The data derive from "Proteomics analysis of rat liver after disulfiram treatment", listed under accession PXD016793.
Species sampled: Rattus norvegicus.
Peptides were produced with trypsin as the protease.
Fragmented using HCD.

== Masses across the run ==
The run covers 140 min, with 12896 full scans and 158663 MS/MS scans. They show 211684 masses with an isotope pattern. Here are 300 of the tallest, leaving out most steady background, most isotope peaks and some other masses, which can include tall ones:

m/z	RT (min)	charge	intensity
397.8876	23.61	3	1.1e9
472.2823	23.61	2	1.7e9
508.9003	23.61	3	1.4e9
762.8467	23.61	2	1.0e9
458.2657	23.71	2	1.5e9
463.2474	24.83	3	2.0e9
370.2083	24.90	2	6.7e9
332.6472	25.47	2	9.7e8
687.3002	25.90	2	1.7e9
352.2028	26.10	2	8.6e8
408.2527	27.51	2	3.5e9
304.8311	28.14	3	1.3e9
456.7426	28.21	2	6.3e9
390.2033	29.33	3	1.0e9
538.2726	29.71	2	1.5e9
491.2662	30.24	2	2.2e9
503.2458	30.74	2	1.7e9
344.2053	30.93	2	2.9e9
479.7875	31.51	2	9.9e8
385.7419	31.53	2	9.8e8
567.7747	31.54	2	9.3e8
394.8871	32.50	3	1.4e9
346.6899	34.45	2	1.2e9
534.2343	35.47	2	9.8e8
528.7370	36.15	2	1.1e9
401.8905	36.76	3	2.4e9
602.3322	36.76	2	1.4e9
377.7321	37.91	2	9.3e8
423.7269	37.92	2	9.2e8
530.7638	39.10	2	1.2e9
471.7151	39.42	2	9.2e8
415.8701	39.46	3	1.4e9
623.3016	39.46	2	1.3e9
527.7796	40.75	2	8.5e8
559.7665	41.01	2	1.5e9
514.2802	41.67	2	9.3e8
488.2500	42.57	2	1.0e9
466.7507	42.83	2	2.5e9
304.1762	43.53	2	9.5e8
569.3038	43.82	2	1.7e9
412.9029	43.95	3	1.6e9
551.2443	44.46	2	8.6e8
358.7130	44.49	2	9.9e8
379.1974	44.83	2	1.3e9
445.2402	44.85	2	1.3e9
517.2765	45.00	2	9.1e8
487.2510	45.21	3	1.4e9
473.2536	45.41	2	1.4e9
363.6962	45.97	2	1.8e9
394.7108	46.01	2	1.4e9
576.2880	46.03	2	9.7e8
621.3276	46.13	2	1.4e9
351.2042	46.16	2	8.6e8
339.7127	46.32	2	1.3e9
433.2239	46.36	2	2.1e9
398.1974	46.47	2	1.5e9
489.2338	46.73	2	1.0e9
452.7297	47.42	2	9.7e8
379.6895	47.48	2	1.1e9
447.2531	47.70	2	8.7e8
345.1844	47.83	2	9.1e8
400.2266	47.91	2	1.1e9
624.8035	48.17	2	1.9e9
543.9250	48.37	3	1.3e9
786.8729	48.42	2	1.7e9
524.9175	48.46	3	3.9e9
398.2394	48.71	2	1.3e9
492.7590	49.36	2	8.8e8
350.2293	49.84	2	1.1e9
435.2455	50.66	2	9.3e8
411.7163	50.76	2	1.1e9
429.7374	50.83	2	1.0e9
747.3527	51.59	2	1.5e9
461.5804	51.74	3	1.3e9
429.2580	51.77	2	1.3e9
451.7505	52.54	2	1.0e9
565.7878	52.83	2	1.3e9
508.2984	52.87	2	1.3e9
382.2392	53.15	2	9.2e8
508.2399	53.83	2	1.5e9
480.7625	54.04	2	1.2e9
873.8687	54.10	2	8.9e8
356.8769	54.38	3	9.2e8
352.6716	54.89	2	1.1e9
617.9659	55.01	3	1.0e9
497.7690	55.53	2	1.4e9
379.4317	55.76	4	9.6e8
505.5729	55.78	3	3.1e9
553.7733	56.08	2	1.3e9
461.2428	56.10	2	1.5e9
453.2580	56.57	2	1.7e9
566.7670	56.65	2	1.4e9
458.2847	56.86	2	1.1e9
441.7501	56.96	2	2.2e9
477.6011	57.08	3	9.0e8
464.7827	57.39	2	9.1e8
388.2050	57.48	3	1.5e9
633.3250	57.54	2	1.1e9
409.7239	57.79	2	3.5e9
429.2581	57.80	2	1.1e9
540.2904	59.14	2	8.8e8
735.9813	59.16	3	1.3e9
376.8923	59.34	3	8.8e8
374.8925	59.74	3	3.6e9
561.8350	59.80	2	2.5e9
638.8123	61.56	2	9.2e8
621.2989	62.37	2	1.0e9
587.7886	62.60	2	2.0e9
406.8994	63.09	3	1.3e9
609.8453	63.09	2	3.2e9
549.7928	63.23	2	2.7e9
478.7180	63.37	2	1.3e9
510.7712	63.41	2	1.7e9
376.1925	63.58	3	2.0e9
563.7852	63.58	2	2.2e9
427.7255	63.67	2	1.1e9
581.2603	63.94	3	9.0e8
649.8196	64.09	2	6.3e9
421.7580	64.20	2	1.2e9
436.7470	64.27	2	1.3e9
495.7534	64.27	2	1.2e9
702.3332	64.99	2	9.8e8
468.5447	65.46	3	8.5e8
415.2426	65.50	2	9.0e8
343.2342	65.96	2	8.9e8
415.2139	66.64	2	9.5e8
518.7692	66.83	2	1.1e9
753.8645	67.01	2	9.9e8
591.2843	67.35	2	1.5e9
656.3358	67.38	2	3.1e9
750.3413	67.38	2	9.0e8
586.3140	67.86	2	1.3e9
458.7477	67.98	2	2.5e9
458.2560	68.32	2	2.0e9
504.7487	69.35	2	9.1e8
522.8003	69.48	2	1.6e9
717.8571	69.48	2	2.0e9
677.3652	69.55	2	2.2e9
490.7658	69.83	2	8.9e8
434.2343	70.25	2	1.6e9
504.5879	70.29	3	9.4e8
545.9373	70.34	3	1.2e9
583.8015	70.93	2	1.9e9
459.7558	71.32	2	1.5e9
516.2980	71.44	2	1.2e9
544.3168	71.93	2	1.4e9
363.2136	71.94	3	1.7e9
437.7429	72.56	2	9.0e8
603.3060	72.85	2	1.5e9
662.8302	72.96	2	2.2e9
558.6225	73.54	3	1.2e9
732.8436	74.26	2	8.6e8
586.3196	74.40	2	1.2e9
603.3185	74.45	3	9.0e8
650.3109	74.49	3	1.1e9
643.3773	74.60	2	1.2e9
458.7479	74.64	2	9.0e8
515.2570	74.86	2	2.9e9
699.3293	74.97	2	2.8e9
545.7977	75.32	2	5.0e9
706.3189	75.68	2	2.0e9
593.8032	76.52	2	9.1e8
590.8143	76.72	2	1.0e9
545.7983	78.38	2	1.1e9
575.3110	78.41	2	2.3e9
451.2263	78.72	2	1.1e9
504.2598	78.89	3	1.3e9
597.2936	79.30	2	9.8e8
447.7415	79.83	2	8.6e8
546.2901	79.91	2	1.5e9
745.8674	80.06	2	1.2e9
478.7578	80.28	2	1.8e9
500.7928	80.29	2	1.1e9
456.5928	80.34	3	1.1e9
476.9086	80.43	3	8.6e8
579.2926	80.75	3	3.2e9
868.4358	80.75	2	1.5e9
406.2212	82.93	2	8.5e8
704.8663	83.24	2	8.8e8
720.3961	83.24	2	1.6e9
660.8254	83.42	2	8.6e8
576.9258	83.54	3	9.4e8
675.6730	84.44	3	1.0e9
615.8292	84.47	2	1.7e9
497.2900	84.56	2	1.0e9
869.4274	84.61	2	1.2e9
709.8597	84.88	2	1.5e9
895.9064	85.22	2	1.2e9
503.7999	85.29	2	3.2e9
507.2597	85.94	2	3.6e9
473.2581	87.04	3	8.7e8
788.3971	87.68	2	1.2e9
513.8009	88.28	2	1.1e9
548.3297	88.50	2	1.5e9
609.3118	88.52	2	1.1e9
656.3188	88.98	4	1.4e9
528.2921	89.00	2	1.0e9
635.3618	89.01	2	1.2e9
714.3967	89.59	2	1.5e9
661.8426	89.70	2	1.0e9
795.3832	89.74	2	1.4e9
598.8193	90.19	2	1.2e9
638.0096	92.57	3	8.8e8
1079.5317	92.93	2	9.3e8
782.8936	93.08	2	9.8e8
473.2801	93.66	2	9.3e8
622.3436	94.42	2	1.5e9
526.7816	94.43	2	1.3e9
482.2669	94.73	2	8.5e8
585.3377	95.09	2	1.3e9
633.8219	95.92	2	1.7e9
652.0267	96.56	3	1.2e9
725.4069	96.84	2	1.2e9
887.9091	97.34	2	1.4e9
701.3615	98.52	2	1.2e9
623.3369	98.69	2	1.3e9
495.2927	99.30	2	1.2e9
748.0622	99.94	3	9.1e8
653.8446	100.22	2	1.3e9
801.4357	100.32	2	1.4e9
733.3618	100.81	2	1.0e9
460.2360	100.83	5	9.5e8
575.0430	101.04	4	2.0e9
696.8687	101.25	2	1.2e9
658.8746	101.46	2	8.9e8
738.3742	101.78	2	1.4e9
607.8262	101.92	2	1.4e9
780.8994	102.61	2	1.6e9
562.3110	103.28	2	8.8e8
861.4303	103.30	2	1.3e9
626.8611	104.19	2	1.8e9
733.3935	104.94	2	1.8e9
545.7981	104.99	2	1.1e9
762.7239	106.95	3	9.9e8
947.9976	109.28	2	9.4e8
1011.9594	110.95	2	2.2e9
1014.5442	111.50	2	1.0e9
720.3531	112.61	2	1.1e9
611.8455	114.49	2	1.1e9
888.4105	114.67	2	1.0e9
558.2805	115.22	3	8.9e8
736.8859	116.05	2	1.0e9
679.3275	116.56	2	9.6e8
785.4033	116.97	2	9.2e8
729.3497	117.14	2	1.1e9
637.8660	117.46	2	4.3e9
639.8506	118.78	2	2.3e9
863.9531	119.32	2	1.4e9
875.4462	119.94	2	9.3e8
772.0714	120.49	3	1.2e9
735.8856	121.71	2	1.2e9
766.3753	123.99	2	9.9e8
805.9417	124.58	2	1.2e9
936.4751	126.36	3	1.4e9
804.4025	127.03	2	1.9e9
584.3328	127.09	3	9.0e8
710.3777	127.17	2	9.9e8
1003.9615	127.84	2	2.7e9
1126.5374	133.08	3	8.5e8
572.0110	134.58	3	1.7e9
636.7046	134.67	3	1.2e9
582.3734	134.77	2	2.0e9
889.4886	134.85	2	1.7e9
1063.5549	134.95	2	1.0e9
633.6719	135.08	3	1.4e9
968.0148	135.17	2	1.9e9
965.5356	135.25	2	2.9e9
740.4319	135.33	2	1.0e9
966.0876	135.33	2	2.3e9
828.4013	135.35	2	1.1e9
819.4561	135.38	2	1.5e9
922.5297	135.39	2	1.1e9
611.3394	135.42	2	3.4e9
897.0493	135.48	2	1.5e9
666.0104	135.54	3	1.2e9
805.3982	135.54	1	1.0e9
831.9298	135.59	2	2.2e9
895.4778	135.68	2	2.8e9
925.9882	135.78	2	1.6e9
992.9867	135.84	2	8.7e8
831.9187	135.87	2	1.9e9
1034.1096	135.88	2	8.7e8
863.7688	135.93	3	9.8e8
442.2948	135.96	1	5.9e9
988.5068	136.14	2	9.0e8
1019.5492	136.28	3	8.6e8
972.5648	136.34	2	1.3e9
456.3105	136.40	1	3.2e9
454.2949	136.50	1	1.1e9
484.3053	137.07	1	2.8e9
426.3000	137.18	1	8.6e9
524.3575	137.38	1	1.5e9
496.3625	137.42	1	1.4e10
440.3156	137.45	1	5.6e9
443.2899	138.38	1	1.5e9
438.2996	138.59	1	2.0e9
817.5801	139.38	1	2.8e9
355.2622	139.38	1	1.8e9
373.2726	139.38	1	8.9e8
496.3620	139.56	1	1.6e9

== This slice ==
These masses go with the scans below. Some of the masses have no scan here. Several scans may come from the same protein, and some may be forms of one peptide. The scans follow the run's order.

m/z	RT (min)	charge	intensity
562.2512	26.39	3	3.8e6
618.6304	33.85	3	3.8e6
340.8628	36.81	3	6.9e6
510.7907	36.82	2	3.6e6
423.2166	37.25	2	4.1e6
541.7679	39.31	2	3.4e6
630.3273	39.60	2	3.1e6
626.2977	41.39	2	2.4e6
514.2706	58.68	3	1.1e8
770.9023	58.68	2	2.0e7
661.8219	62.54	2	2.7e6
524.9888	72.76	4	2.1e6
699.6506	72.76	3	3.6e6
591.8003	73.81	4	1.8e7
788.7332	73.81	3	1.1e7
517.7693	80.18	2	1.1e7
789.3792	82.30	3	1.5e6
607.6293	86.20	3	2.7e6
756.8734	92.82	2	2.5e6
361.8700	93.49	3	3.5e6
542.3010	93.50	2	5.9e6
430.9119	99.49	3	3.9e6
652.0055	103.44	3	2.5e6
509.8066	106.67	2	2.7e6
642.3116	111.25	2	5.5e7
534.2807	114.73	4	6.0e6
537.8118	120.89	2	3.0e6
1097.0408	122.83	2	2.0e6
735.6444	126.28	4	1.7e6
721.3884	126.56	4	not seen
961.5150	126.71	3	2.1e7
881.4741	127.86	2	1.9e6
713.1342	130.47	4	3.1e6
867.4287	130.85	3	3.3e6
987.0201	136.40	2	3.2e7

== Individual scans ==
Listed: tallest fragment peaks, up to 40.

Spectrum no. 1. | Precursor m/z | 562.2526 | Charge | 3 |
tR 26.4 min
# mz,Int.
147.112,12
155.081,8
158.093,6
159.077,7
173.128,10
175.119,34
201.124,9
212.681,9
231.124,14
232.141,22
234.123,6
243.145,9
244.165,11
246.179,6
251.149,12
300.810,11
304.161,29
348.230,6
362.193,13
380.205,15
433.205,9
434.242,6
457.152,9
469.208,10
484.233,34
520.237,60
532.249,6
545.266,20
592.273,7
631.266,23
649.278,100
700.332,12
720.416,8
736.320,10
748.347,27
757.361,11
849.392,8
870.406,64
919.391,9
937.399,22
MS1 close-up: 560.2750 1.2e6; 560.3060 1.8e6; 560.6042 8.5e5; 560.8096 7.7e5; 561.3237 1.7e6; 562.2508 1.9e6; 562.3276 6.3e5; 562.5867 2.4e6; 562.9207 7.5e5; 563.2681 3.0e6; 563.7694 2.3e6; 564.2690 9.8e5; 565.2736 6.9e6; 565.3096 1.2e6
Best match: NKHPDEDTVESEER (99%)
Source protein: Protein phosphatase 4, regulatory subunit 2 (Ppp4r2, D4A8H5)
Peak labels: 649.278 [y5] | 520.237 [y4] | 175.119 [y1] | 304.161 [y2] | 748.347 [y6] | 631.266 [y5-H2O] | 937.399 [b8] | 380.205 [b3] | 362.193 [b3-H2O] | 469.208 [b8²⁺] | 173.128 [int TV-CO] | 433.205 [y3] | 243.145 [b2] | 919.391 [b8-H2O] | 201.124 [int TV] | 849.392 [y7] | 158.093 [y1-NH3]

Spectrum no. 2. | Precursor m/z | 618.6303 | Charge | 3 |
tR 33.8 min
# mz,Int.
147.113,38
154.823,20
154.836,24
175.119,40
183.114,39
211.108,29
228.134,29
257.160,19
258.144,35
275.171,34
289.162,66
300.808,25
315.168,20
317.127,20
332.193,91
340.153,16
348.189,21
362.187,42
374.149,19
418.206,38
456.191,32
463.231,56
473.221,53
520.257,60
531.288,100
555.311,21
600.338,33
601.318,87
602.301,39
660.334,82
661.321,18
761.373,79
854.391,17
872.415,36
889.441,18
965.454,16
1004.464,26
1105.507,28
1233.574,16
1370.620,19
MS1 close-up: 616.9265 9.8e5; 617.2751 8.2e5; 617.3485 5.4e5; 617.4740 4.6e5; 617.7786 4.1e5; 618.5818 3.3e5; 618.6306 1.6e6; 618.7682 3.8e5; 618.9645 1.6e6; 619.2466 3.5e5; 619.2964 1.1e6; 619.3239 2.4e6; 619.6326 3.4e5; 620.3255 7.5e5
Best match: LNQQHQTDQTELENR (99%)
Source protein: Microtubule-associated tumor suppressor 1 homolog (Mtus1, Q6IMY1)
Peak labels: 531.288 [y4] | 660.334 [y5] | 761.373 [y6] | 289.162 [y2] | 473.221 [int TELE] | 175.119 [y1] | 418.206 [y3] | 872.415 [y7-NH3] | 228.134 [b2] | 211.108 [b2-NH3] | 1105.507 [y9] | 1004.464 [y8] | 1370.620 [y11] | 889.441 [y7] | 1233.574 [y10] | 965.454 [b8]

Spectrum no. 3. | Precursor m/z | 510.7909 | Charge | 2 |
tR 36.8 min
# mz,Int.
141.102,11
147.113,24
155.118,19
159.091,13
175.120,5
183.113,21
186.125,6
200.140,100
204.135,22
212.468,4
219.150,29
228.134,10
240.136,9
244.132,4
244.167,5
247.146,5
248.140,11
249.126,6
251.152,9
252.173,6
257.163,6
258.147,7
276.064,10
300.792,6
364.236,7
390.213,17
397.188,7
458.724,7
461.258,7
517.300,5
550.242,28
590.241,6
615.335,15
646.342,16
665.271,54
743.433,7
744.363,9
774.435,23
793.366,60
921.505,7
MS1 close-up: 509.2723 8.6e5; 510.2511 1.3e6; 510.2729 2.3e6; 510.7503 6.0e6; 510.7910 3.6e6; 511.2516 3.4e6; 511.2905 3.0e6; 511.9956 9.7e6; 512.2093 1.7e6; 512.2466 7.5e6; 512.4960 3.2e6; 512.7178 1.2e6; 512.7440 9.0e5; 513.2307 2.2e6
Best match: VFKEEIQK (99%)
Source protein: Mitochondrial fission regulator 2 (Bclaf1, A0A0G2K1G0)
Peak labels: 219.150 [a2] | 147.113 [y1] | 774.435 [y6] | 646.342 [y5] | 921.505 [y7] | 258.147 [y2-NH3] | 461.258 [y7²⁺] | 257.163 [y2-H2O] | 247.146 [b2] | 517.300 [y4] | 244.132 [b4-NH3²⁺]

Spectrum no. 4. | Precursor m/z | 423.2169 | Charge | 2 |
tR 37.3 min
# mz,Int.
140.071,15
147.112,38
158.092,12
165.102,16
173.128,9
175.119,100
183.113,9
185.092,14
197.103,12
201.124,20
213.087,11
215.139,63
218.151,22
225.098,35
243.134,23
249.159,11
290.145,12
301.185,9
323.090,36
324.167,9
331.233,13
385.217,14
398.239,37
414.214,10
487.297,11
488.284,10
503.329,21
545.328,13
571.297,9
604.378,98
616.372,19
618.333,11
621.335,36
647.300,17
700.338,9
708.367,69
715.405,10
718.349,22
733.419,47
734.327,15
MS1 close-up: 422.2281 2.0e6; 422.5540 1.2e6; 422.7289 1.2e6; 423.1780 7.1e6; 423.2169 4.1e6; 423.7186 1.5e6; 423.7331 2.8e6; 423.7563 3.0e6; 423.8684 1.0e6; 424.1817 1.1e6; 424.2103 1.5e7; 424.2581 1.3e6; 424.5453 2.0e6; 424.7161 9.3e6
Best match: HSAIFDR (95%)
Source protein: 55 kDa erythrocyte membrane protein (Mpp1, Q6F6B2)
Peak labels: 175.119 [y1] | 708.367 [y6] | 621.335 [y5] | 225.098 [b2] | 158.092 [y1-NH3] | 197.103 [a2] | 290.145 [y2] | 414.214 [prec-H2O²⁺]

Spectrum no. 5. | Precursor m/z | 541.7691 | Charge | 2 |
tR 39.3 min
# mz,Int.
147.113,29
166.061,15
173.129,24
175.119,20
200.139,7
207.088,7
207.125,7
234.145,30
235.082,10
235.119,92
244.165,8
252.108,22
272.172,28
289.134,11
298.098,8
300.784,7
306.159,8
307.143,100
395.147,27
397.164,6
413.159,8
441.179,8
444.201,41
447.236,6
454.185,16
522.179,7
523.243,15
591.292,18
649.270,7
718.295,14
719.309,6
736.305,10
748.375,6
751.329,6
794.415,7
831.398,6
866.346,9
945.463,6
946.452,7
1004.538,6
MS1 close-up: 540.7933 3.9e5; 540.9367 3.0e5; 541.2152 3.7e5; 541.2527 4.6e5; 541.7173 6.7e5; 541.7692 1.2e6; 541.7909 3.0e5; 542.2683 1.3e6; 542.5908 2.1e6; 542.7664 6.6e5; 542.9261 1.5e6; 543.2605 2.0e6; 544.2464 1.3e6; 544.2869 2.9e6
Best match: HNYYASISK (99%)
Source protein: Phosphoglycerate mutase 2 (Pgam2, P16290)
Peak labels: 234.145 [y2] | 147.113 [y1] | 252.108 [b2] | 718.295 [b6-H2O] | 235.082 [b2-NH3] | 736.305 [b6] | 649.270 [b5] | 397.164 [b3-H2O] | 945.463 [y8]

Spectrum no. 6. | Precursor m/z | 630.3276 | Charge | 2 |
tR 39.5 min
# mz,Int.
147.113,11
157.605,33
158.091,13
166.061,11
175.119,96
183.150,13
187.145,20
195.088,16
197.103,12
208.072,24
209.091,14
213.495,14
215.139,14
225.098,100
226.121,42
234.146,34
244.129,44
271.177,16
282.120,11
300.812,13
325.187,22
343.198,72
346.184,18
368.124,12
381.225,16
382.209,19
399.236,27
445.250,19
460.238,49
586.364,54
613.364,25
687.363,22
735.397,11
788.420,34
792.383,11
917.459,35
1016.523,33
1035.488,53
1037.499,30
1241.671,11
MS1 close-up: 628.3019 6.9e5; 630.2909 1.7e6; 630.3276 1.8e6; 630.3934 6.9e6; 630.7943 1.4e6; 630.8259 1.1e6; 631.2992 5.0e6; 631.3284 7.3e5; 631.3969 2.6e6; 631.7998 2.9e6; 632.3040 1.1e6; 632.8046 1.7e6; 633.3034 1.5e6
Best match: DKVETGGLPESK (99%)
Source protein: La-related protein 7 (Larp7, Q5XI01)
Peak labels: 343.198 [b3] | 460.238 [y4] | 244.129 [b2] | 226.121 [b2-H2O] | 917.459 [y9] | 234.146 [y2] | 788.420 [y8] | 1016.523 [y10] | 687.363 [y7] | 325.187 [b3-H2O] | 147.113 [y1]

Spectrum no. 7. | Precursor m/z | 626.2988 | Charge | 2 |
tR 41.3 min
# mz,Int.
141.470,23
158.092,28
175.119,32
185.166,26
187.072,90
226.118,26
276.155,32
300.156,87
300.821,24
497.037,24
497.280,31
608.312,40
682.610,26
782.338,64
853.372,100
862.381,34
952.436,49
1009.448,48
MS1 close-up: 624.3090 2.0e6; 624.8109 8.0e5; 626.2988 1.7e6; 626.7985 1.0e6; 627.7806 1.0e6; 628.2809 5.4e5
Best match: GELVAASSTC[+57.0215]EK (90%)
Source protein: Microtubule-associated tumor suppressor 1 homolog (Mtus1, Q6IMY1)
Peak labels: 853.372 [y8] | 187.072 [b2] | 300.156 [b3] | 782.338 [y7] | 952.436 [y9] | 276.155 [y2]

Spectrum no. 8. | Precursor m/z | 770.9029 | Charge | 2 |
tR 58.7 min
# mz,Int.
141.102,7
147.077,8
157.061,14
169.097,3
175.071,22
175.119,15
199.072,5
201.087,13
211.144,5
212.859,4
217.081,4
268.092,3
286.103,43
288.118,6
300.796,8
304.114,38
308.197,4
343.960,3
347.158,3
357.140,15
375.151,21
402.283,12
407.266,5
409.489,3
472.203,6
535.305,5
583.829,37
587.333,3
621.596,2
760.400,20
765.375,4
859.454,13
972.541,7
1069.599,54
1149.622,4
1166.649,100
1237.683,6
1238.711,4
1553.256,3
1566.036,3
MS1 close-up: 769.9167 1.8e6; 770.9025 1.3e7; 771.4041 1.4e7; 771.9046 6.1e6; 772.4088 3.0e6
Best match: SSEAPPLVNEDVKR (99%)
Source protein: Dolichyl-diphosphooligosaccharide--protein glycosyltransferase subunit 1 (Rpn1, P07153)
Peak labels: 1166.649 [y10] | 1069.599 [y9] | 286.103 [b3-H2O] | 304.114 [b3] | 583.829 [y10²⁺] | 175.071 [b2] | 375.151 [b4] | 760.400 [y6] | 357.140 [b4-H2O] | 175.119 [y1] | 157.061 [b2-H2O] | 201.087 [int EA] | 859.454 [y7] | 402.283 [y3] | 147.077 [a2] | 141.102 [int AP-CO] | 972.541 [y8] | 288.118 [int SEA] | 1237.683 [y11] | 472.203 [b5] | 535.305 [y9²⁺] | 211.144 [int PL] | 407.266 [int PPLV] | 199.072 [int SE-H2O] | 1149.622 [y10-NH3] | 308.197 [int PPL] | 217.081 [int SE] | 169.097 [int AP] | 347.158 [a4]

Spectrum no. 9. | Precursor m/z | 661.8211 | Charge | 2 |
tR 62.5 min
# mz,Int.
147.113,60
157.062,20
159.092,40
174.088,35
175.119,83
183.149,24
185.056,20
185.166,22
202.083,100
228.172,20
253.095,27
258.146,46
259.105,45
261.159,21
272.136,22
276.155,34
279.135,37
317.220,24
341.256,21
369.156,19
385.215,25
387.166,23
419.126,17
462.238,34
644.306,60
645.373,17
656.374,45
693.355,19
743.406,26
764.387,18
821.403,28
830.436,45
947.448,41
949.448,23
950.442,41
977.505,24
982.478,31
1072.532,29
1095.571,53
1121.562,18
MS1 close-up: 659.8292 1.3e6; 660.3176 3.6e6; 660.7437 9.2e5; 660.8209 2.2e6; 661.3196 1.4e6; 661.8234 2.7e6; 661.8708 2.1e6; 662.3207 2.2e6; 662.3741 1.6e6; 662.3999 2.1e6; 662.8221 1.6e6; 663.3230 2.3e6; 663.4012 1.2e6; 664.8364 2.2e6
Best match: NSGSFSSPSISPR (99%)
Source protein: Microtubule-associated tumor suppressor 1 homolog (Mtus1, Q6IMY1)
Peak labels: 202.083 [b2] | 175.119 [y1] | 656.374 [y6] | 830.436 [y8] | 259.105 [b3] | 174.088 [a2] | 743.406 [y7] | 977.505 [y9] | 185.056 [b2-NH3] | 1121.562 [y11]

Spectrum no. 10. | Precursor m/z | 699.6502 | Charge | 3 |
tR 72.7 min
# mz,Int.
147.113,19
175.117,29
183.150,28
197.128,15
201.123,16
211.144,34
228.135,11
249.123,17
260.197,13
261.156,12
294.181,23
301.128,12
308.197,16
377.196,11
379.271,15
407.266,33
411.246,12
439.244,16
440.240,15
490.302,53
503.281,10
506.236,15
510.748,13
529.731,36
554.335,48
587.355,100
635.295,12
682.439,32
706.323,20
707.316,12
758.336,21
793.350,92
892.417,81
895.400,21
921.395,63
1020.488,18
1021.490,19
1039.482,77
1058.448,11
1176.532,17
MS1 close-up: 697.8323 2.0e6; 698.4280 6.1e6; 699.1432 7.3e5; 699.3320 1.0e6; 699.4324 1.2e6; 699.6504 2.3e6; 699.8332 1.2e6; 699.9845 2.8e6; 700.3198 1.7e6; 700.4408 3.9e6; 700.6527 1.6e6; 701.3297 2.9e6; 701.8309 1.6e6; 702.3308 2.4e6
Best match: KGEADGAEYHFVSAEEMAR (99%)
Source protein: 55 kDa erythrocyte membrane protein (Mpp1, Q6F6B2)
Peak labels: 793.350 [y7] | 892.417 [y8] | 1039.482 [y9] | 921.395 [b9] | 529.731 [b10²⁺] | 175.117 [y1] | 758.336 [b8] | 706.323 [y6] | 1021.490 [y9-H2O] | 1176.532 [y10] | 506.236 [y4] | 301.128 [int YH] | 377.196 [y3] | 1058.448 [b10]

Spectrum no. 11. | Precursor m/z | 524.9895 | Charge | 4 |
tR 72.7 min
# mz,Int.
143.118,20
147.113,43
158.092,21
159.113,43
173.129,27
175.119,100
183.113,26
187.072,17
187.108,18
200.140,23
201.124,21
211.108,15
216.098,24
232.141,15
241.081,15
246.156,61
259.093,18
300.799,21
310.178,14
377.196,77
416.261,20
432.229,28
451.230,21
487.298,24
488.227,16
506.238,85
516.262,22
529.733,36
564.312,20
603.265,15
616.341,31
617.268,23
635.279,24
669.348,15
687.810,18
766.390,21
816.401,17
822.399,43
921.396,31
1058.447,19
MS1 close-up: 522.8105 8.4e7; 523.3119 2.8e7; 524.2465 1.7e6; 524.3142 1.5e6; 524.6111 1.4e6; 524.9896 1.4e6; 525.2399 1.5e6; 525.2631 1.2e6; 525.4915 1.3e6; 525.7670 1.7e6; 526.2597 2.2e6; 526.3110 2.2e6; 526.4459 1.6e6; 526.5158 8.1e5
The same neutral mass as scan 10, at another charge and at about the same time. The peaks in common include that scan's b9, b10, b10²⁺, y1, y3 and y4.
Best match: KGEADGAEYHFVSAEEMAR (90%)
Source protein: 55 kDa erythrocyte membrane protein (Mpp1, Q6F6B2)
Peak labels: 175.119 [y1] | 506.238 [y4] | 377.196 [y3] | 246.156 [y2] | 159.113 [int VS-CO] | 529.733 [b10²⁺] | 921.396 [b9] | 635.279 [y5] | 617.268 [y5-H2O] | 158.092 [y1-NH3] | 1058.447 [b10] | 259.093 [int EE] | 187.108 [int VS] | 687.810 [b13-NH3²⁺] | 187.072 [int GE] | 488.227 [b14³⁺] | 241.081 [int EE-H2O] | 603.265 [b11²⁺]

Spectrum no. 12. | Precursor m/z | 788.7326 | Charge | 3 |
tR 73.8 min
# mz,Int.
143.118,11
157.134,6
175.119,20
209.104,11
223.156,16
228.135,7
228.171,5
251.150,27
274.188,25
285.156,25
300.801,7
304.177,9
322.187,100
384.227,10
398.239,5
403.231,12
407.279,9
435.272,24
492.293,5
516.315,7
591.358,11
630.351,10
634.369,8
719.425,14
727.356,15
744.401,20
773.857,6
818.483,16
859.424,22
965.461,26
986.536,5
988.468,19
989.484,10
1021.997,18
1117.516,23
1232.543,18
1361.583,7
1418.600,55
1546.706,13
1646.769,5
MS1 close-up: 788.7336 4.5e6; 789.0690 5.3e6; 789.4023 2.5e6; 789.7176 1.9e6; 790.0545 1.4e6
Best match: LAHLGVQVKGEDEEDNNLEVR (99%)
Source protein: Dolichyl-diphosphooligosaccharide--protein glycosyltransferase subunit 1 (Rpn1, P07153)
Peak labels: 322.187 [b3] | 1418.600 [y12] | 251.150 [int HL] | 965.461 [y17²⁺] | 274.188 [y2] | 285.156 [int GVQ] | 435.272 [b4] | 1117.516 [y9] | 859.424 [y7] | 744.401 [y6] | 175.119 [y1] | 988.468 [y8] | 1232.543 [y10] | 1021.997 [y18²⁺] | 223.156 [int HL-CO] | 818.483 [b8] | 727.356 [y19³⁺] | 719.425 [b7] | 1546.706 [y13] | 403.231 [y3] | 209.104 [int AH] | 591.358 [b6] | 384.227 [int GVQV] | 630.351 [y5] | 407.279 [a4] | 304.177 [b3-H2O] | 1361.583 [y11] | 228.135 [int VQ] | 516.315 [y4] | 773.857 [y13²⁺] | 157.134 [a2] | 228.171 [int VK] | 398.239 [int LGVQ] | 492.293 [b5]

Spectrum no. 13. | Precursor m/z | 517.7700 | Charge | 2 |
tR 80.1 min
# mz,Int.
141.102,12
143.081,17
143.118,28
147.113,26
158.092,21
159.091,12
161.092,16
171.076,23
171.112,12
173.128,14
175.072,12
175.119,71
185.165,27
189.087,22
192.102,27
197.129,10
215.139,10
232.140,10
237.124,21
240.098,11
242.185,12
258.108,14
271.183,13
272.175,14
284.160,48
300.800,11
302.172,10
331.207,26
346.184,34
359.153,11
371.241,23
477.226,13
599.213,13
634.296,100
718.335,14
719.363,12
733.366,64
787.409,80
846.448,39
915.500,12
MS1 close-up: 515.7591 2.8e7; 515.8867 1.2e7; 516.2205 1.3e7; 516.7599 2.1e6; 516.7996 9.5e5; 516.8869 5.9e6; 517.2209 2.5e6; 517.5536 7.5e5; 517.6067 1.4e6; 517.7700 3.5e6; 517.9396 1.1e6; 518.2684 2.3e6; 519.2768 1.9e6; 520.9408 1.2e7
Best match: STLVDALC[+57.0215]R (99%)
Source protein: Tripeptidyl-peptidase 2 (Tpp2, Q64560)
Peak labels: 634.296 [y5] | 175.119 [y1] | 733.366 [y6] | 284.160 [b3-H2O] | 846.448 [y7] | 171.076 [b2-H2O] | 189.087 [b2] | 158.092 [y1-NH3] | 161.092 [a2] | 197.129 [int TL-H2O] | 302.172 [b3] | 215.139 [int TL]

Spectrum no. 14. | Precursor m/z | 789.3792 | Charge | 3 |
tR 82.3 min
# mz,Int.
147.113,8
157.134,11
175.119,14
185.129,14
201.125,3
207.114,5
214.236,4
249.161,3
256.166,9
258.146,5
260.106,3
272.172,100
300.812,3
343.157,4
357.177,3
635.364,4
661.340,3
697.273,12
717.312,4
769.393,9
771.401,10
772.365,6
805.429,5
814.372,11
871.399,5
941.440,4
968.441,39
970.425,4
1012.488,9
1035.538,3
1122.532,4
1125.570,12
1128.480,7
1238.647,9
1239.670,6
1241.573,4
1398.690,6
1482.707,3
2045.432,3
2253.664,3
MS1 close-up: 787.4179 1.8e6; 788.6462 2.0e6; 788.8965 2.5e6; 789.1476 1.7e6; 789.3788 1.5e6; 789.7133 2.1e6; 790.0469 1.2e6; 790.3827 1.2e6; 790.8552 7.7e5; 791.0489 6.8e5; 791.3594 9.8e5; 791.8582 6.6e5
Best match: LAAAEQYHQILC[+57.0215]PGPSQDDPR (99%)
Source protein: Protein-lysine N-trimethyltransferase SMYD5 (Smyd5, D3ZII8)
Peak labels: 272.172 [y2] | 968.441 [y9] | 185.129 [b2] | 175.119 [y1] | 1125.570 [b10] | 157.134 [a2] | 814.372 [y7] | 1012.488 [b9] | 256.166 [b3] | 1238.647 [b11] | 1128.480 [y10] | 1398.690 [b12] | 871.399 [y8] | 717.312 [y6] | 1241.573 [y11] | 1482.707 [y13]

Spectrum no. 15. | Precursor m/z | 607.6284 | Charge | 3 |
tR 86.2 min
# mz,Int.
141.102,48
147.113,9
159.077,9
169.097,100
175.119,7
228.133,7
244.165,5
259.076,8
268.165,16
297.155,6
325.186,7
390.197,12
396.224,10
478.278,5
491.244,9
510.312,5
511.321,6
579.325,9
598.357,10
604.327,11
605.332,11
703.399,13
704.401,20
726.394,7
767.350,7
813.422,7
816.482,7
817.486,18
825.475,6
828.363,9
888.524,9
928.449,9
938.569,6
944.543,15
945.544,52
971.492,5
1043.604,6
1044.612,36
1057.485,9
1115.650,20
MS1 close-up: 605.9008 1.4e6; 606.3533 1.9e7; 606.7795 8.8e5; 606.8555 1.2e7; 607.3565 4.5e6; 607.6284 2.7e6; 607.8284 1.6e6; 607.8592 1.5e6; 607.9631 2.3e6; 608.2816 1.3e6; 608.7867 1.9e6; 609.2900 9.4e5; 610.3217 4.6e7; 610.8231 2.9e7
Best match: HSWNLEILSGDHEQR (60%)
Source protein: La-related protein 7 (Larp7, Q5XI01), if the peptide is right
Peak labels: 828.363 [y7] | 175.119 [y1] | 767.350 [b6]

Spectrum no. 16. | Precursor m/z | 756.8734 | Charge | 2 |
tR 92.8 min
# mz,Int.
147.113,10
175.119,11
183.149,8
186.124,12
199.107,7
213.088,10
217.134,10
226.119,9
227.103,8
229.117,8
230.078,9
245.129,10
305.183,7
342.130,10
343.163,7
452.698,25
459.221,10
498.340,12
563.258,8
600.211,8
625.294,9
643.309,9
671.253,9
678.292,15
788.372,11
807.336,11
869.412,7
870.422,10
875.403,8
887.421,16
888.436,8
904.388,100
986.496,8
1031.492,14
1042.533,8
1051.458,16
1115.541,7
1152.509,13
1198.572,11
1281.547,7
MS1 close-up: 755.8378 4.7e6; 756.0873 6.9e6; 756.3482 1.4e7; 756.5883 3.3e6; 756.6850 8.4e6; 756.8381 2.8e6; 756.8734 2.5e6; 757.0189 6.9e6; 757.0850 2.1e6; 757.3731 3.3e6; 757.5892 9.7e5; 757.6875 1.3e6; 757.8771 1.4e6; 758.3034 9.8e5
Best match: NDLQTAYEGFVQK (90%)
Source protein: Microtubule-associated tumor suppressor 1 homolog (Mtus1, Q6IMY1)
Peak labels: 788.372 [b7-H2O] | 870.422 [y7] | 147.113 [y1] | 230.078 [b2] | 625.294 [b6-H2O] | 643.309 [b6] | 1042.533 [y9] | 343.163 [b3]
Likely also present: DKNTPSPFVETFPEDEEASK/3 at m/z 756.35, with 305.183 [y3] | 459.221 [b4] | 678.292 [y6] | 807.336 [y7] | 904.388 [y8] | 986.496 [b9] | 1051.458 [y9] | 1115.541 [b10] | 1152.509 [y10] | 1281.547 [y11]

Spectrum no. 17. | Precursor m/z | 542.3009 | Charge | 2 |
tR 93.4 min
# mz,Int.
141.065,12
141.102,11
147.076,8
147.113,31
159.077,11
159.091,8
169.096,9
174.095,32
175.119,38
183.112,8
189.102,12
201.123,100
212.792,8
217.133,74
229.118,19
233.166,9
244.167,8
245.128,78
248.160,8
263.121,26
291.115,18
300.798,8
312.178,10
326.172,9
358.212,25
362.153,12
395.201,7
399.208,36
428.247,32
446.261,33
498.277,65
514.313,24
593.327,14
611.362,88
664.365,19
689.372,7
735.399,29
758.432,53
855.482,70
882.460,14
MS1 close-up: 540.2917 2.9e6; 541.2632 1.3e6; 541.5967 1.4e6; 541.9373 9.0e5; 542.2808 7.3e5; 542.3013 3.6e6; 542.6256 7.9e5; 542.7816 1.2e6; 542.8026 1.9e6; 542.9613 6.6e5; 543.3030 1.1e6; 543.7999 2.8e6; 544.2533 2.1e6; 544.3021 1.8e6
Best match: DLPFIVSHR (99%)
Source protein: Tripeptidyl-peptidase 2 (Tpp2, Q64560)
Peak labels: 201.123 [a2] | 611.362 [y5] | 245.128 [int PF] | 217.133 [int PF-CO] | 855.482 [y7] | 498.277 [y4] | 758.432 [y6] | 175.119 [y1] | 399.208 [y3] | 428.247 [y7²⁺] | 358.212 [int LPF] | 229.118 [b2] | 312.178 [y2] | 326.172 [b3]

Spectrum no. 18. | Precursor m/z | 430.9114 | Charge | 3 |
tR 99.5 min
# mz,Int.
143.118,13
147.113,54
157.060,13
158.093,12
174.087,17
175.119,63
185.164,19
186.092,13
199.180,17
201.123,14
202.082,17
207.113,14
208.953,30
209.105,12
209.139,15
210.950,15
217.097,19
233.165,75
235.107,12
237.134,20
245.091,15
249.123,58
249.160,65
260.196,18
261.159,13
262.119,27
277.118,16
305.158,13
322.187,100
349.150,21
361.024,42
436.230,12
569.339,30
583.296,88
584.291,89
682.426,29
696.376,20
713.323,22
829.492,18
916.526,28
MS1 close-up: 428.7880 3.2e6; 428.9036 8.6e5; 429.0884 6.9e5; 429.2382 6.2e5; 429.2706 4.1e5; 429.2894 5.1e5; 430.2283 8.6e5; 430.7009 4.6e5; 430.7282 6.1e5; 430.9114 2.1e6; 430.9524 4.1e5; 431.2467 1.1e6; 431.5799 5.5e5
Best match: IFNSFLHTALK (99%)
Source protein: Probable E3 ubiquitin-protein ligase HERC4 (Herc4, Q5PQN1)
Peak labels: 233.165 [a2] | 147.113 [y1] | 569.339 [y5] | 682.426 [y6] | 916.526 [y8] | 349.150 [int FNS] | 260.196 [y2] | 829.492 [y7] | 261.159 [b2]

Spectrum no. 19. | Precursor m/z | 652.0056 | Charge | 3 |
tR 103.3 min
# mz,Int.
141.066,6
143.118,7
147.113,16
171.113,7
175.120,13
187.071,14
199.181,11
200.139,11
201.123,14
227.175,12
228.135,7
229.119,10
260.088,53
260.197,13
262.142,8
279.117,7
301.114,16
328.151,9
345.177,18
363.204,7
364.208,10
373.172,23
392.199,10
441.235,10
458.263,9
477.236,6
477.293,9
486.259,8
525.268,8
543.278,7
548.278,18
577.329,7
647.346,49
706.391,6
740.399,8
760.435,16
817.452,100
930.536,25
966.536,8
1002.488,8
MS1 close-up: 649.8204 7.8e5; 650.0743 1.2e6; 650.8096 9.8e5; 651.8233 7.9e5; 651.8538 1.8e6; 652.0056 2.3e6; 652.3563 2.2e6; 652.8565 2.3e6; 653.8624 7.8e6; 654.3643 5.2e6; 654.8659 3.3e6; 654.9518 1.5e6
Best match: ADNIEVFAQGHGIIQVDK (90%)
Source protein: Tripeptidyl-peptidase 2 (Tpp2, Q64560)
Peak labels: 301.114 [b3] | 147.113 [y1] | 187.071 [b2] | 966.536 [y9] | 262.142 [y2] | 706.391 [y13²⁺]

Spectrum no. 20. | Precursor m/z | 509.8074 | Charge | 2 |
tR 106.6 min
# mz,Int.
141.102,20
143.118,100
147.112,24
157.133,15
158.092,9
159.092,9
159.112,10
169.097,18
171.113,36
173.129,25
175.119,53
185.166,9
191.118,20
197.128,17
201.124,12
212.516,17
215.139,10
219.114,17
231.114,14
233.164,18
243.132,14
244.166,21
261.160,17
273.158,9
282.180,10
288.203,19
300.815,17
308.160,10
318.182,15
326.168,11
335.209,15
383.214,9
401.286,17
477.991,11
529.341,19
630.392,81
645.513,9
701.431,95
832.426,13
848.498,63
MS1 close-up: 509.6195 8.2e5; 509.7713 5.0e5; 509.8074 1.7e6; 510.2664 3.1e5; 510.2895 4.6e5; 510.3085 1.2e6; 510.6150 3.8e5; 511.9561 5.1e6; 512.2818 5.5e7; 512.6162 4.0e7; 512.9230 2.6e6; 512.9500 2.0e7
Best match: GLFATQLIR (99%)
Source protein: Protein-lysine N-trimethyltransferase SMYD5 (Smyd5, D3ZII8)
Peak labels: 143.118 [a2] | 701.431 [y6] | 630.392 [y5] | 848.498 [y7] | 175.119 [y1] | 171.113 [b2] | 191.118 [int FA-CO] | 529.341 [y4] | 288.203 [y2] | 233.164 [int LF-CO] | 401.286 [y3] | 219.114 [int FA] | 261.160 [int LF] | 318.182 [b3] | 158.092 [y1-NH3]

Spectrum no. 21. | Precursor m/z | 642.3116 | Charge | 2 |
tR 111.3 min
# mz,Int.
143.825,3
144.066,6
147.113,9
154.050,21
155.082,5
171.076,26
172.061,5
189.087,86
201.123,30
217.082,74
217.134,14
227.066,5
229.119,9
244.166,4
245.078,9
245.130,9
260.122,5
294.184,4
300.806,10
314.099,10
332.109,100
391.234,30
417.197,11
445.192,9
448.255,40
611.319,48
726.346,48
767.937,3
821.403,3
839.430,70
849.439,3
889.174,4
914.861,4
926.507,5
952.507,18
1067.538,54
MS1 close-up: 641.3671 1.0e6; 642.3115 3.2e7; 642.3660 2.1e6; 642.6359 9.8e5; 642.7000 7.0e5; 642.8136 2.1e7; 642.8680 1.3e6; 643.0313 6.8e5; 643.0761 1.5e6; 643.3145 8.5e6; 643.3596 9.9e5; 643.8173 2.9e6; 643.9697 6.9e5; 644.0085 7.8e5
Best match: SEDILDYGPFK (99%)
Source protein: Dolichyl-diphosphooligosaccharide--protein glycosyltransferase subunit 1 (Rpn1, P07153)
Peak labels: 332.109 [b3] | 189.087 [a2] | 217.082 [b2] | 839.430 [y7] | 1067.538 [y9] | 726.346 [y6] | 611.319 [y5] | 448.255 [y4] | 391.234 [y3] | 201.123 [int DI-CO] | 952.507 [y8] | 217.134 [int PF-CO] | 417.197 [a4] | 314.099 [b3-H2O] | 147.113 [y1] | 245.078 [int ED] | 229.119 [int DI] | 245.130 [int PF] | 445.192 [b4] | 155.082 [int GP] | 227.066 [int ED-H2O] | 294.184 [y2]

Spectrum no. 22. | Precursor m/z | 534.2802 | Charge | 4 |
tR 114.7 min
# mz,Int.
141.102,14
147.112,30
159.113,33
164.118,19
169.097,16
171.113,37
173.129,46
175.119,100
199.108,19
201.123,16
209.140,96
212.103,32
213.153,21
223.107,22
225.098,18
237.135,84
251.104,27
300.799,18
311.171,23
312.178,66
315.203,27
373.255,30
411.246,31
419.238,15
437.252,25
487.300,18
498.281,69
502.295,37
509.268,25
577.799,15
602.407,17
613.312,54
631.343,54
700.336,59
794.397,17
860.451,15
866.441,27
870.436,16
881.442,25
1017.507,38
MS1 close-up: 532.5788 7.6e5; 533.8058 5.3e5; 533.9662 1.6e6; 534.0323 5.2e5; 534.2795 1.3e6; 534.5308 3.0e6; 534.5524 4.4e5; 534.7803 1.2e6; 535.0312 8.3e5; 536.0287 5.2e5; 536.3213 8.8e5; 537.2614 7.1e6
Best match: HSAIFDRLDVVSYEEVVR (90%)
Source protein: 55 kDa erythrocyte membrane protein (Mpp1, Q6F6B2)
Peak labels: 175.119 [y1] | 631.343 [y5] | 502.295 [y4] | 373.255 [y3] | 881.442 [y7] | 225.098 [b2] | 794.397 [y6] | 577.799 [b10²⁺]
Likely also present: HVSLPAFNHLFGLSDSVHR/4 at m/z 534.03, with 237.135 [b2] | 312.178 [y2] | 411.246 [y3] | 437.252 [b4] | 498.281 [y4] | 700.336 [y6] | 1017.507 [y9]

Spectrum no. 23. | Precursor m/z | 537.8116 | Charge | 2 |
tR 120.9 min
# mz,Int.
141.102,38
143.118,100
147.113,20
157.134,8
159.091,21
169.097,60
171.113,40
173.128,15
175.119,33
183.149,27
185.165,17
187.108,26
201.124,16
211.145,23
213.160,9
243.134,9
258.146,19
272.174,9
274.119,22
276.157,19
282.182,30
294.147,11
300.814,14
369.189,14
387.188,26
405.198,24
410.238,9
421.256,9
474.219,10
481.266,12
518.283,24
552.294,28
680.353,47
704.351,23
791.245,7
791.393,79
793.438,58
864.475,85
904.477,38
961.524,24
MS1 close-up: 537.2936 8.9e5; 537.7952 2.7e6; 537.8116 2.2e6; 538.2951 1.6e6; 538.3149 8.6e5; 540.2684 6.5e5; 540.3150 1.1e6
Best match: LPALQMFVR (99%)
Source protein: 55 kDa erythrocyte membrane protein (Mpp1, Q6F6B2)
Peak labels: 864.475 [y7] | 793.438 [y6] | 680.353 [y5] | 175.119 [y1] | 282.182 [b3] | 552.294 [y4] | 183.149 [a2] | 961.524 [y8] | 211.145 [b2] | 481.266 [y8²⁺] | 421.256 [y3] | 410.238 [int PALQ]
Likely also present: GLLSWIEEK/2 at m/z 537.80, with 147.113 [y1] | 171.113 [b2] | 276.157 [y2] | 405.198 [y3] | 518.283 [y4] | 791.393 [y6] | 904.477 [y7]

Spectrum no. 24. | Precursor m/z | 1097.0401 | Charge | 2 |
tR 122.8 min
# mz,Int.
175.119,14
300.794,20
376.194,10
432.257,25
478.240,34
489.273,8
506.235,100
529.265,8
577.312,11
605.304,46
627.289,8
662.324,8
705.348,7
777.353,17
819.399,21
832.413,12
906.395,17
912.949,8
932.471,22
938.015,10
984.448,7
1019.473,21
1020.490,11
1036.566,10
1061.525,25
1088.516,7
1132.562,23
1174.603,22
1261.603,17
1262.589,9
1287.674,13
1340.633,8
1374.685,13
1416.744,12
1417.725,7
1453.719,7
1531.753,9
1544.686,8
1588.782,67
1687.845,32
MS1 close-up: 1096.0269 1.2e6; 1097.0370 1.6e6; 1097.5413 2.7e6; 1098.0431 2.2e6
Best match: [-17.0265]-QGSLHVGDEILEINGTDVTGR (99%)
Source protein: 55 kDa erythrocyte membrane protein (Mpp1, Q6F6B2)
Peak labels: 506.235 [b5] | 1588.782 [y15] | 605.304 [b6] | 478.240 [a5] | 1687.845 [y16] | 1061.525 [y10] | 432.257 [y4] | 1132.562 [b11] | 932.471 [y9] | 1174.603 [y11] | 1019.473 [b10] | 819.399 [y8] | 777.353 [b8] | 906.395 [b9] | 1261.603 [b12] | 175.119 [y1] | 1287.674 [y12] | 1374.685 [b13] | 1416.744 [y13] | 577.312 [a6] | 1531.753 [y14] | 912.949 [y17²⁺] | 662.324 [b7] | 529.265 [y5-H2O] | 1088.516 [prec-NH3²⁺] | 705.348 [y7]

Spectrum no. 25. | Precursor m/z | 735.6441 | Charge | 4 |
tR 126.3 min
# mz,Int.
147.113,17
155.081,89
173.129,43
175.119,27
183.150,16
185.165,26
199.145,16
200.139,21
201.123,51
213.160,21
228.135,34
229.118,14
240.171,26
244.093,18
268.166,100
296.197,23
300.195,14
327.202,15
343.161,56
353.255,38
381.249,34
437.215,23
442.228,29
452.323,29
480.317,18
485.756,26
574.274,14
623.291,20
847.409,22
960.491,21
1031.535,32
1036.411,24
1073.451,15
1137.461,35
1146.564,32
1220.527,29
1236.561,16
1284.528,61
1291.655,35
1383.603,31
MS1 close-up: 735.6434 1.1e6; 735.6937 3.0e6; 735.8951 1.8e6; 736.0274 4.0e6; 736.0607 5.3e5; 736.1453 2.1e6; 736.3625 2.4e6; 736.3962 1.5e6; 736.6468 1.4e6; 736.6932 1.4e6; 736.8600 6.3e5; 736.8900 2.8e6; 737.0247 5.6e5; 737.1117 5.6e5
Best match: ISIVVETVYTHVLH[+57.0215]PYPTQITQSEK (15%) or ISIVVETVYTH[+57.0215]VLHPYPTQITQSEK (15%)
Positional isomers that this scan does not fully resolve.
Source protein: Dolichyl-diphosphooligosaccharide--protein glycosyltransferase subunit 1 (Rpn1, P07153), if the peptide is right
Peak labels, assuming the first: 201.123 [b2] | 173.129 [a2] | 1291.655 [y11] | 1031.535 [y9] | 296.197 [b3-H2O] | 147.113 [y1] | 574.274 [y5-H2O]

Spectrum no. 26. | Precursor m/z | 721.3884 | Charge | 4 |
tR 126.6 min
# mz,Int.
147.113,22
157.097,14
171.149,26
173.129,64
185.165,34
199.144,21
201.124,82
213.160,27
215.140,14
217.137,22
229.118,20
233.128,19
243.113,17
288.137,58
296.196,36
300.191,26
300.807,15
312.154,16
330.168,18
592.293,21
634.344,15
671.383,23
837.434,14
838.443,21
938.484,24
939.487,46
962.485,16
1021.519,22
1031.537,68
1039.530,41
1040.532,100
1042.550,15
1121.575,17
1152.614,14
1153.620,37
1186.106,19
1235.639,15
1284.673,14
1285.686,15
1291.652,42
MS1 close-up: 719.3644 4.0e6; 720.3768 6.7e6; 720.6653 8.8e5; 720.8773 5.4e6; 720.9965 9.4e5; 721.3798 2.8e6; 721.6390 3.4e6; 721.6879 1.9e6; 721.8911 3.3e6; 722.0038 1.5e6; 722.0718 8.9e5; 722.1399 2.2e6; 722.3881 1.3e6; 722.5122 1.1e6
Best match: ISIVVETVYTHVLHPYPTQITQSEK (90%)
Source protein: Dolichyl-diphosphooligosaccharide--protein glycosyltransferase subunit 1 (Rpn1, P07153)
Peak labels: 201.124 [b2] | 1031.537 [y9] | 173.129 [a2] | 288.137 [y5-NH3²⁺] | 1291.652 [y11] | 296.196 [b3-H2O] | 185.165 [int IV-CO] | 213.160 [int IV] | 171.149 [int VV-CO] | 300.191 [int SIV] | 671.383 [b12²⁺] | 1021.519 [y17²⁺] | 147.113 [y1] | 592.293 [y5] | 199.144 [int VV] | 229.118 [int VE] | 1186.106 [y20²⁺] | 330.168 [int VET] | 1121.575 [y19²⁺] | 312.154 [int VET-H2O] | 1235.639 [y21²⁺] | 215.140 [int IT]
Likely also present: GVMLTTTFLDDVK/2 at m/z 720.37, with 157.097 [b2] | 837.434 [y7] | 938.484 [y8] | 1039.530 [y9] | 1152.614 [y10]

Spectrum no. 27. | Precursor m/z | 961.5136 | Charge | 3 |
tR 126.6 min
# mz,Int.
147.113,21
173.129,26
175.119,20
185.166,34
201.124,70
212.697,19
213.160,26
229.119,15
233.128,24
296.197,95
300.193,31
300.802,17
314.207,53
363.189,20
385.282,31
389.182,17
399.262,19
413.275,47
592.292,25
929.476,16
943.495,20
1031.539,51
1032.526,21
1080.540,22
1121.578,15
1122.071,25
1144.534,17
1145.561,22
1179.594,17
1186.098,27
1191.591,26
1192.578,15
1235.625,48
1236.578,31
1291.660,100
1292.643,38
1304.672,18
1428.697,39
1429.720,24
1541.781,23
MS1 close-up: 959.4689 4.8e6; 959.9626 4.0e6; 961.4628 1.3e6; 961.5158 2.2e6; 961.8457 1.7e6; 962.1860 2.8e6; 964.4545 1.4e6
Same neutral mass as scan 26, in a different charge state and at about the same time. Recurring here: that scan's b2, y1, y5, y9, y11, y19²⁺, y20²⁺ and y21²⁺.
Best match: ISIVVETVYTHVLHPYPTQITQSEK (99%)
Source protein: Dolichyl-diphosphooligosaccharide--protein glycosyltransferase subunit 1 (Rpn1, P07153)
Peak labels: 1291.660 [y11] | 296.197 [b3-H2O] | 201.124 [b2] | 314.207 [b3] | 1031.539 [y9] | 1235.625 [y21²⁺] | 413.275 [b4] | 1428.697 [y12] | 185.166 [int IV-CO] | 300.193 [int SIV] | 385.282 [a4] | 1186.098 [y20²⁺] | 173.129 [a2] | 213.160 [int IV] | 1122.071 [y19²⁺ iso1] | 592.292 [y5] | 1541.781 [y13] | 147.113 [y1] | 363.189 [y3] | 399.262 [int SIVV] | 229.119 [int VE] | 1121.578 [y19²⁺]

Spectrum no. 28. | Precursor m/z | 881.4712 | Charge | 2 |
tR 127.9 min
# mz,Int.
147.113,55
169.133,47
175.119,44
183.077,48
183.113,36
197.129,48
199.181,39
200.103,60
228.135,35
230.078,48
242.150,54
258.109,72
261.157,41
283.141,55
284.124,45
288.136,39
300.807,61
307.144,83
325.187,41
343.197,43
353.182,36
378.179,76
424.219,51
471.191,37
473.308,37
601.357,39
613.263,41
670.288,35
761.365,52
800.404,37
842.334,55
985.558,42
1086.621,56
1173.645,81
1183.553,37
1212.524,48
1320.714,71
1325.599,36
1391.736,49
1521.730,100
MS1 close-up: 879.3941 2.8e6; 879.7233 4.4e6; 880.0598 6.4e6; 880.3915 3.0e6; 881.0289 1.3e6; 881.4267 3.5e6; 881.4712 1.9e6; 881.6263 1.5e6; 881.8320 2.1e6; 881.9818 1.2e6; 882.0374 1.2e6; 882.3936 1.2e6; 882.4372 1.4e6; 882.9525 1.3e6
Best match: EAGLAFSTGDVIQVINK (99%)
Source protein: 55 kDa erythrocyte membrane protein (Mpp1, Q6F6B2)
Peak labels: 1173.645 [y11] | 258.109 [b3] | 1320.714 [y12] | 1086.621 [y10] | 147.113 [y1] | 242.150 [int AGL] | 424.219 [b5-H2O] | 1391.736 [y13] | 183.077 [b2-H2O] | 985.558 [y9] | 261.157 [y2] | 601.357 [y5] | 473.308 [y4] | 353.182 [b4-H2O]

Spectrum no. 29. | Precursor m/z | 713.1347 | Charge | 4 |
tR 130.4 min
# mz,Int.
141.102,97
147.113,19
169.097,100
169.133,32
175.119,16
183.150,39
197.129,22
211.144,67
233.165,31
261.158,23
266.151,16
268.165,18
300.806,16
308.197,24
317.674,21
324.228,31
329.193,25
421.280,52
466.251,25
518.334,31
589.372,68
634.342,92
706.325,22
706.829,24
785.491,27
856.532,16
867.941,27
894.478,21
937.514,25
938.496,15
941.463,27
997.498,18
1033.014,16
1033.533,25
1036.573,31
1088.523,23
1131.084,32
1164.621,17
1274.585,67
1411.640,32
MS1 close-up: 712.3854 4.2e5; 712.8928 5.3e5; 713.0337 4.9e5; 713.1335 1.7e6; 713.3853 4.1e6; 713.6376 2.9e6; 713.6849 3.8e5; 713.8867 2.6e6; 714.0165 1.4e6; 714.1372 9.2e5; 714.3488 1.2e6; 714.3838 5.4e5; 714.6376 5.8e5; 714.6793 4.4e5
Best match: APPPLLPVAASTPILHGEFGSYPAHGPR (99%)
Source protein: sphingosine kinase (Sphk2, A6JB73)
Peak labels: 169.097 [b2] | 141.102 [a2] | 634.342 [y6] | 589.372 [b6] | 1274.585 [y12] | 211.144 [int PL] | 421.280 [int PPLL] | 183.150 [int PL-CO] | 169.133 [int PV-CO] | 1131.084 [y22²⁺] | 1411.640 [y13] | 324.228 [int PLL] | 518.334 [int PPPLL] | 867.941 [y16²⁺] | 941.463 [y9] | 785.491 [b8] | 329.193 [y3] | 466.251 [y4] | 308.197 [int PPL] | 706.829 [y13²⁺ iso1] | 1088.523 [y10] | 706.325 [y13²⁺] | 197.129 [int PV] | 317.674 [y6²⁺] | 894.478 [y26³⁺] | 268.165 [int PVA] | 997.498 [y19²⁺] | 266.151 [b3] | 856.532 [b9] | 175.119 [y1] | 1033.014 [y20²⁺]

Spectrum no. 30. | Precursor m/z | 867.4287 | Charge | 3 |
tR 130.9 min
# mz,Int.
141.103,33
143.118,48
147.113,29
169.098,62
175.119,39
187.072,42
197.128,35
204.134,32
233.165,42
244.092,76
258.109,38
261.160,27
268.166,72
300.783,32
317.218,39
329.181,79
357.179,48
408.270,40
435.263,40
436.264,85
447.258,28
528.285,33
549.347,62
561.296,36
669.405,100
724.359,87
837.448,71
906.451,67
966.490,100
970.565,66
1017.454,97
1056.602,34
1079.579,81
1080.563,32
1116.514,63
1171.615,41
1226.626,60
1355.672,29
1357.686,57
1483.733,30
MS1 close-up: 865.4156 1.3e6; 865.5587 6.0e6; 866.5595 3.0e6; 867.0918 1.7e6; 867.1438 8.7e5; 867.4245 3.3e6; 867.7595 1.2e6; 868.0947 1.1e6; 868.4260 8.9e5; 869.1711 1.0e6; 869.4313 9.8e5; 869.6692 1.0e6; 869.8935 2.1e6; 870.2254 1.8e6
Best match: GEGILC[+57.0215]GTPEEVWDC[+57.0215]VKPVAGGLR picked at isotope +1 (90%)
Source protein: StAR-related lipid transfer domain containing 5 (Stard5, A0ABK0LUE0)
Peak labels: 669.405 [y7] | 329.181 [a4] | 244.092 [b3] | 268.166 [int PVA] | 906.451 [y16²⁺] | 1357.686 [y12] | 357.179 [b4] | 187.072 [b2] | 1171.615 [y11] | 175.119 [y1] | 1056.602 [y10]

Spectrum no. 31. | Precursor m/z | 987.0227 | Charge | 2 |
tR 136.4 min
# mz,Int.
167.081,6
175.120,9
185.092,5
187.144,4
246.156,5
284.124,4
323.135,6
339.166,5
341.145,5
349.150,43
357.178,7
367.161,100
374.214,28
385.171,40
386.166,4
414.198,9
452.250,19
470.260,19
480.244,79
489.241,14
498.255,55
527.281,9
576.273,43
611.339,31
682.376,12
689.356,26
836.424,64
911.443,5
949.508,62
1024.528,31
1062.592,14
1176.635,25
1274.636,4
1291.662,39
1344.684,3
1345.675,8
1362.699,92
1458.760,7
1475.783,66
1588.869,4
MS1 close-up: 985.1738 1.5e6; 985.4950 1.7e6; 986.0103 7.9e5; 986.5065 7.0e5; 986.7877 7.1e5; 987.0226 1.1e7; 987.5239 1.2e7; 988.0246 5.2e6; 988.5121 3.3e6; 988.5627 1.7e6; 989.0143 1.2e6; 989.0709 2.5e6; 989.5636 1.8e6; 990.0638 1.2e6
Best match: [-17.0265]-QATTIIADNIIFLSDQAR (99%)
Source protein: Single-stranded DNA-binding protein, mitochondrial (Ssbp1, P28042)
Peak labels: 367.161 [b4-H2O] | 1362.699 [y12] | 480.244 [b5-H2O] | 1475.783 [y13] | 836.424 [y7] | 949.508 [y8] | 498.255 [b5] | 576.273 [y5] | 385.171 [b4] | 1291.662 [y11] | 1024.528 [b10] | 611.339 [b6] | 374.214 [y3] | 689.356 [y6] | 1176.635 [y10] | 470.260 [a5] | 1062.592 [y9] | 489.241 [y4] | 682.376 [b7] | 175.120 [y1] | 414.198 [int IADN] | 1345.675 [y12-NH3] | 1458.760 [y13-NH3] | 357.178 [a4] | 911.443 [b9] | 246.156 [y2] | 1274.636 [y11-NH3] | 284.124 [b3] | 1588.869 [y14] | 1344.684 [y12-H2O]

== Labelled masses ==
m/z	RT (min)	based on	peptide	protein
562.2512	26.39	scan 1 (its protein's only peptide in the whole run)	NKHPDEDTVESEER	Ppp4r2 (rests on one peptide)
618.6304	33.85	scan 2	LNQQHQTDQTELENR	Mtus1
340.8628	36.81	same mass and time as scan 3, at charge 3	VFKEEIQK	Bclaf1
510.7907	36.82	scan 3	VFKEEIQK	Bclaf1
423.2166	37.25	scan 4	HSAIFDR	Mpp1
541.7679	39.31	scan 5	HNYYASISK	Pgam2
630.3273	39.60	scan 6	DKVETGGLPESK	Larp7
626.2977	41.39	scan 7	GELVAASSTC[+57.0215]EK	Mtus1
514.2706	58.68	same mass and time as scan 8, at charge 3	SSEAPPLVNEDVKR	Rpn1
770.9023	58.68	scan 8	SSEAPPLVNEDVKR	Rpn1
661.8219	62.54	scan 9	NSGSFSSPSISPR	Mtus1
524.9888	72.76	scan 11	KGEADGAEYHFVSAEEMAR	Mpp1
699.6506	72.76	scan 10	KGEADGAEYHFVSAEEMAR	Mpp1
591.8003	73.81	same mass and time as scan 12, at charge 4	LAHLGVQVKGEDEEDNNLEVR	Rpn1
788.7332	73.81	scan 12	LAHLGVQVKGEDEEDNNLEVR	Rpn1
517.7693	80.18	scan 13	STLVDALC[+57.0215]R	Tpp2
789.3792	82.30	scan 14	LAAAEQYHQILC[+57.0215]PGPSQDDPR	Smyd5
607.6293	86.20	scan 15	HSWNLEILSGDHEQR (uncertain)	Larp7, if the peptide is right
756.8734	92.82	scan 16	NDLQTAYEGFVQK	Mtus1
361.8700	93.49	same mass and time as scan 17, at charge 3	DLPFIVSHR	Tpp2
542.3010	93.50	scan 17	DLPFIVSHR	Tpp2
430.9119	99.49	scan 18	IFNSFLHTALK	Herc4
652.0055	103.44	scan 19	ADNIEVFAQGHGIIQVDK	Tpp2
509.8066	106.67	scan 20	GLFATQLIR	Smyd5
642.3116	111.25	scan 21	SEDILDYGPFK	Rpn1
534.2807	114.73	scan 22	HSAIFDRLDVVSYEEVVR	Mpp1
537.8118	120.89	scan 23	LPALQMFVR	Mpp1
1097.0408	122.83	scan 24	[-17.0265]-QGSLHVGDEILEINGTDVTGR	Mpp1
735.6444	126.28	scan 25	ISIVVETVYTHVLH[+57.0215]PYPTQITQSEK (only a guess)	Rpn1, if the peptide is right
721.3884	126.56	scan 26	ISIVVETVYTHVLHPYPTQITQSEK	Rpn1
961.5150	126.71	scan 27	ISIVVETVYTHVLHPYPTQITQSEK	Rpn1
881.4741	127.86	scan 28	EAGLAFSTGDVIQVINK	Mpp1
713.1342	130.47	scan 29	APPPLLPVAASTPILHGEFGSYPAHGPR	Sphk2
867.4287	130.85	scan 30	GEGILC[+57.0215]GTPEEVWDC[+57.0215]VKPVAGGLR picked at isotope +1	Stard5
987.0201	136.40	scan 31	[-17.0265]-QATTIIADNIIFLSDQAR	Ssbp1

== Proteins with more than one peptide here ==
- Scans 2, 7, 9 and 16: 4 peptides of Microtubule-associated tumor suppressor 1 homolog (Mtus1, Q6IMY1). These scans cover residues 132-143, 149-176 and 428-440 of its 440 residues.
- Scans 4, 10, 11, 22, 23, 24 and 28: 6 peptides of 55 kDa erythrocyte membrane protein (Mpp1, Q6F6B2). These scans cover residues 109-129, 157-165, 182-198, 260-277 and 324-342 of its 467 residues.
- Scans 8, 12, 21, 26 and 27: 4 peptides of Dolichyl-diphosphooligosaccharide--protein glycosyltransferase subunit 1 (Rpn1, P07153). These scans cover residues 23-36, 79-99, 125-149 and 192-202 of its 605 residues. Scan 25 may belong here too.
- Scans 13, 17 and 19: 3 peptides of Tripeptidyl-peptidase 2 (Tpp2, Q64560). These scans cover residues 489-506, 905-913 and 1118-1126 of its 1249 residues.
- Scans 14 and 20: 2 peptides of Protein-lysine N-trimethyltransferase SMYD5 (Smyd5, D3ZII8). These scans cover residues 35-43 and 125-145 of its 417 residues.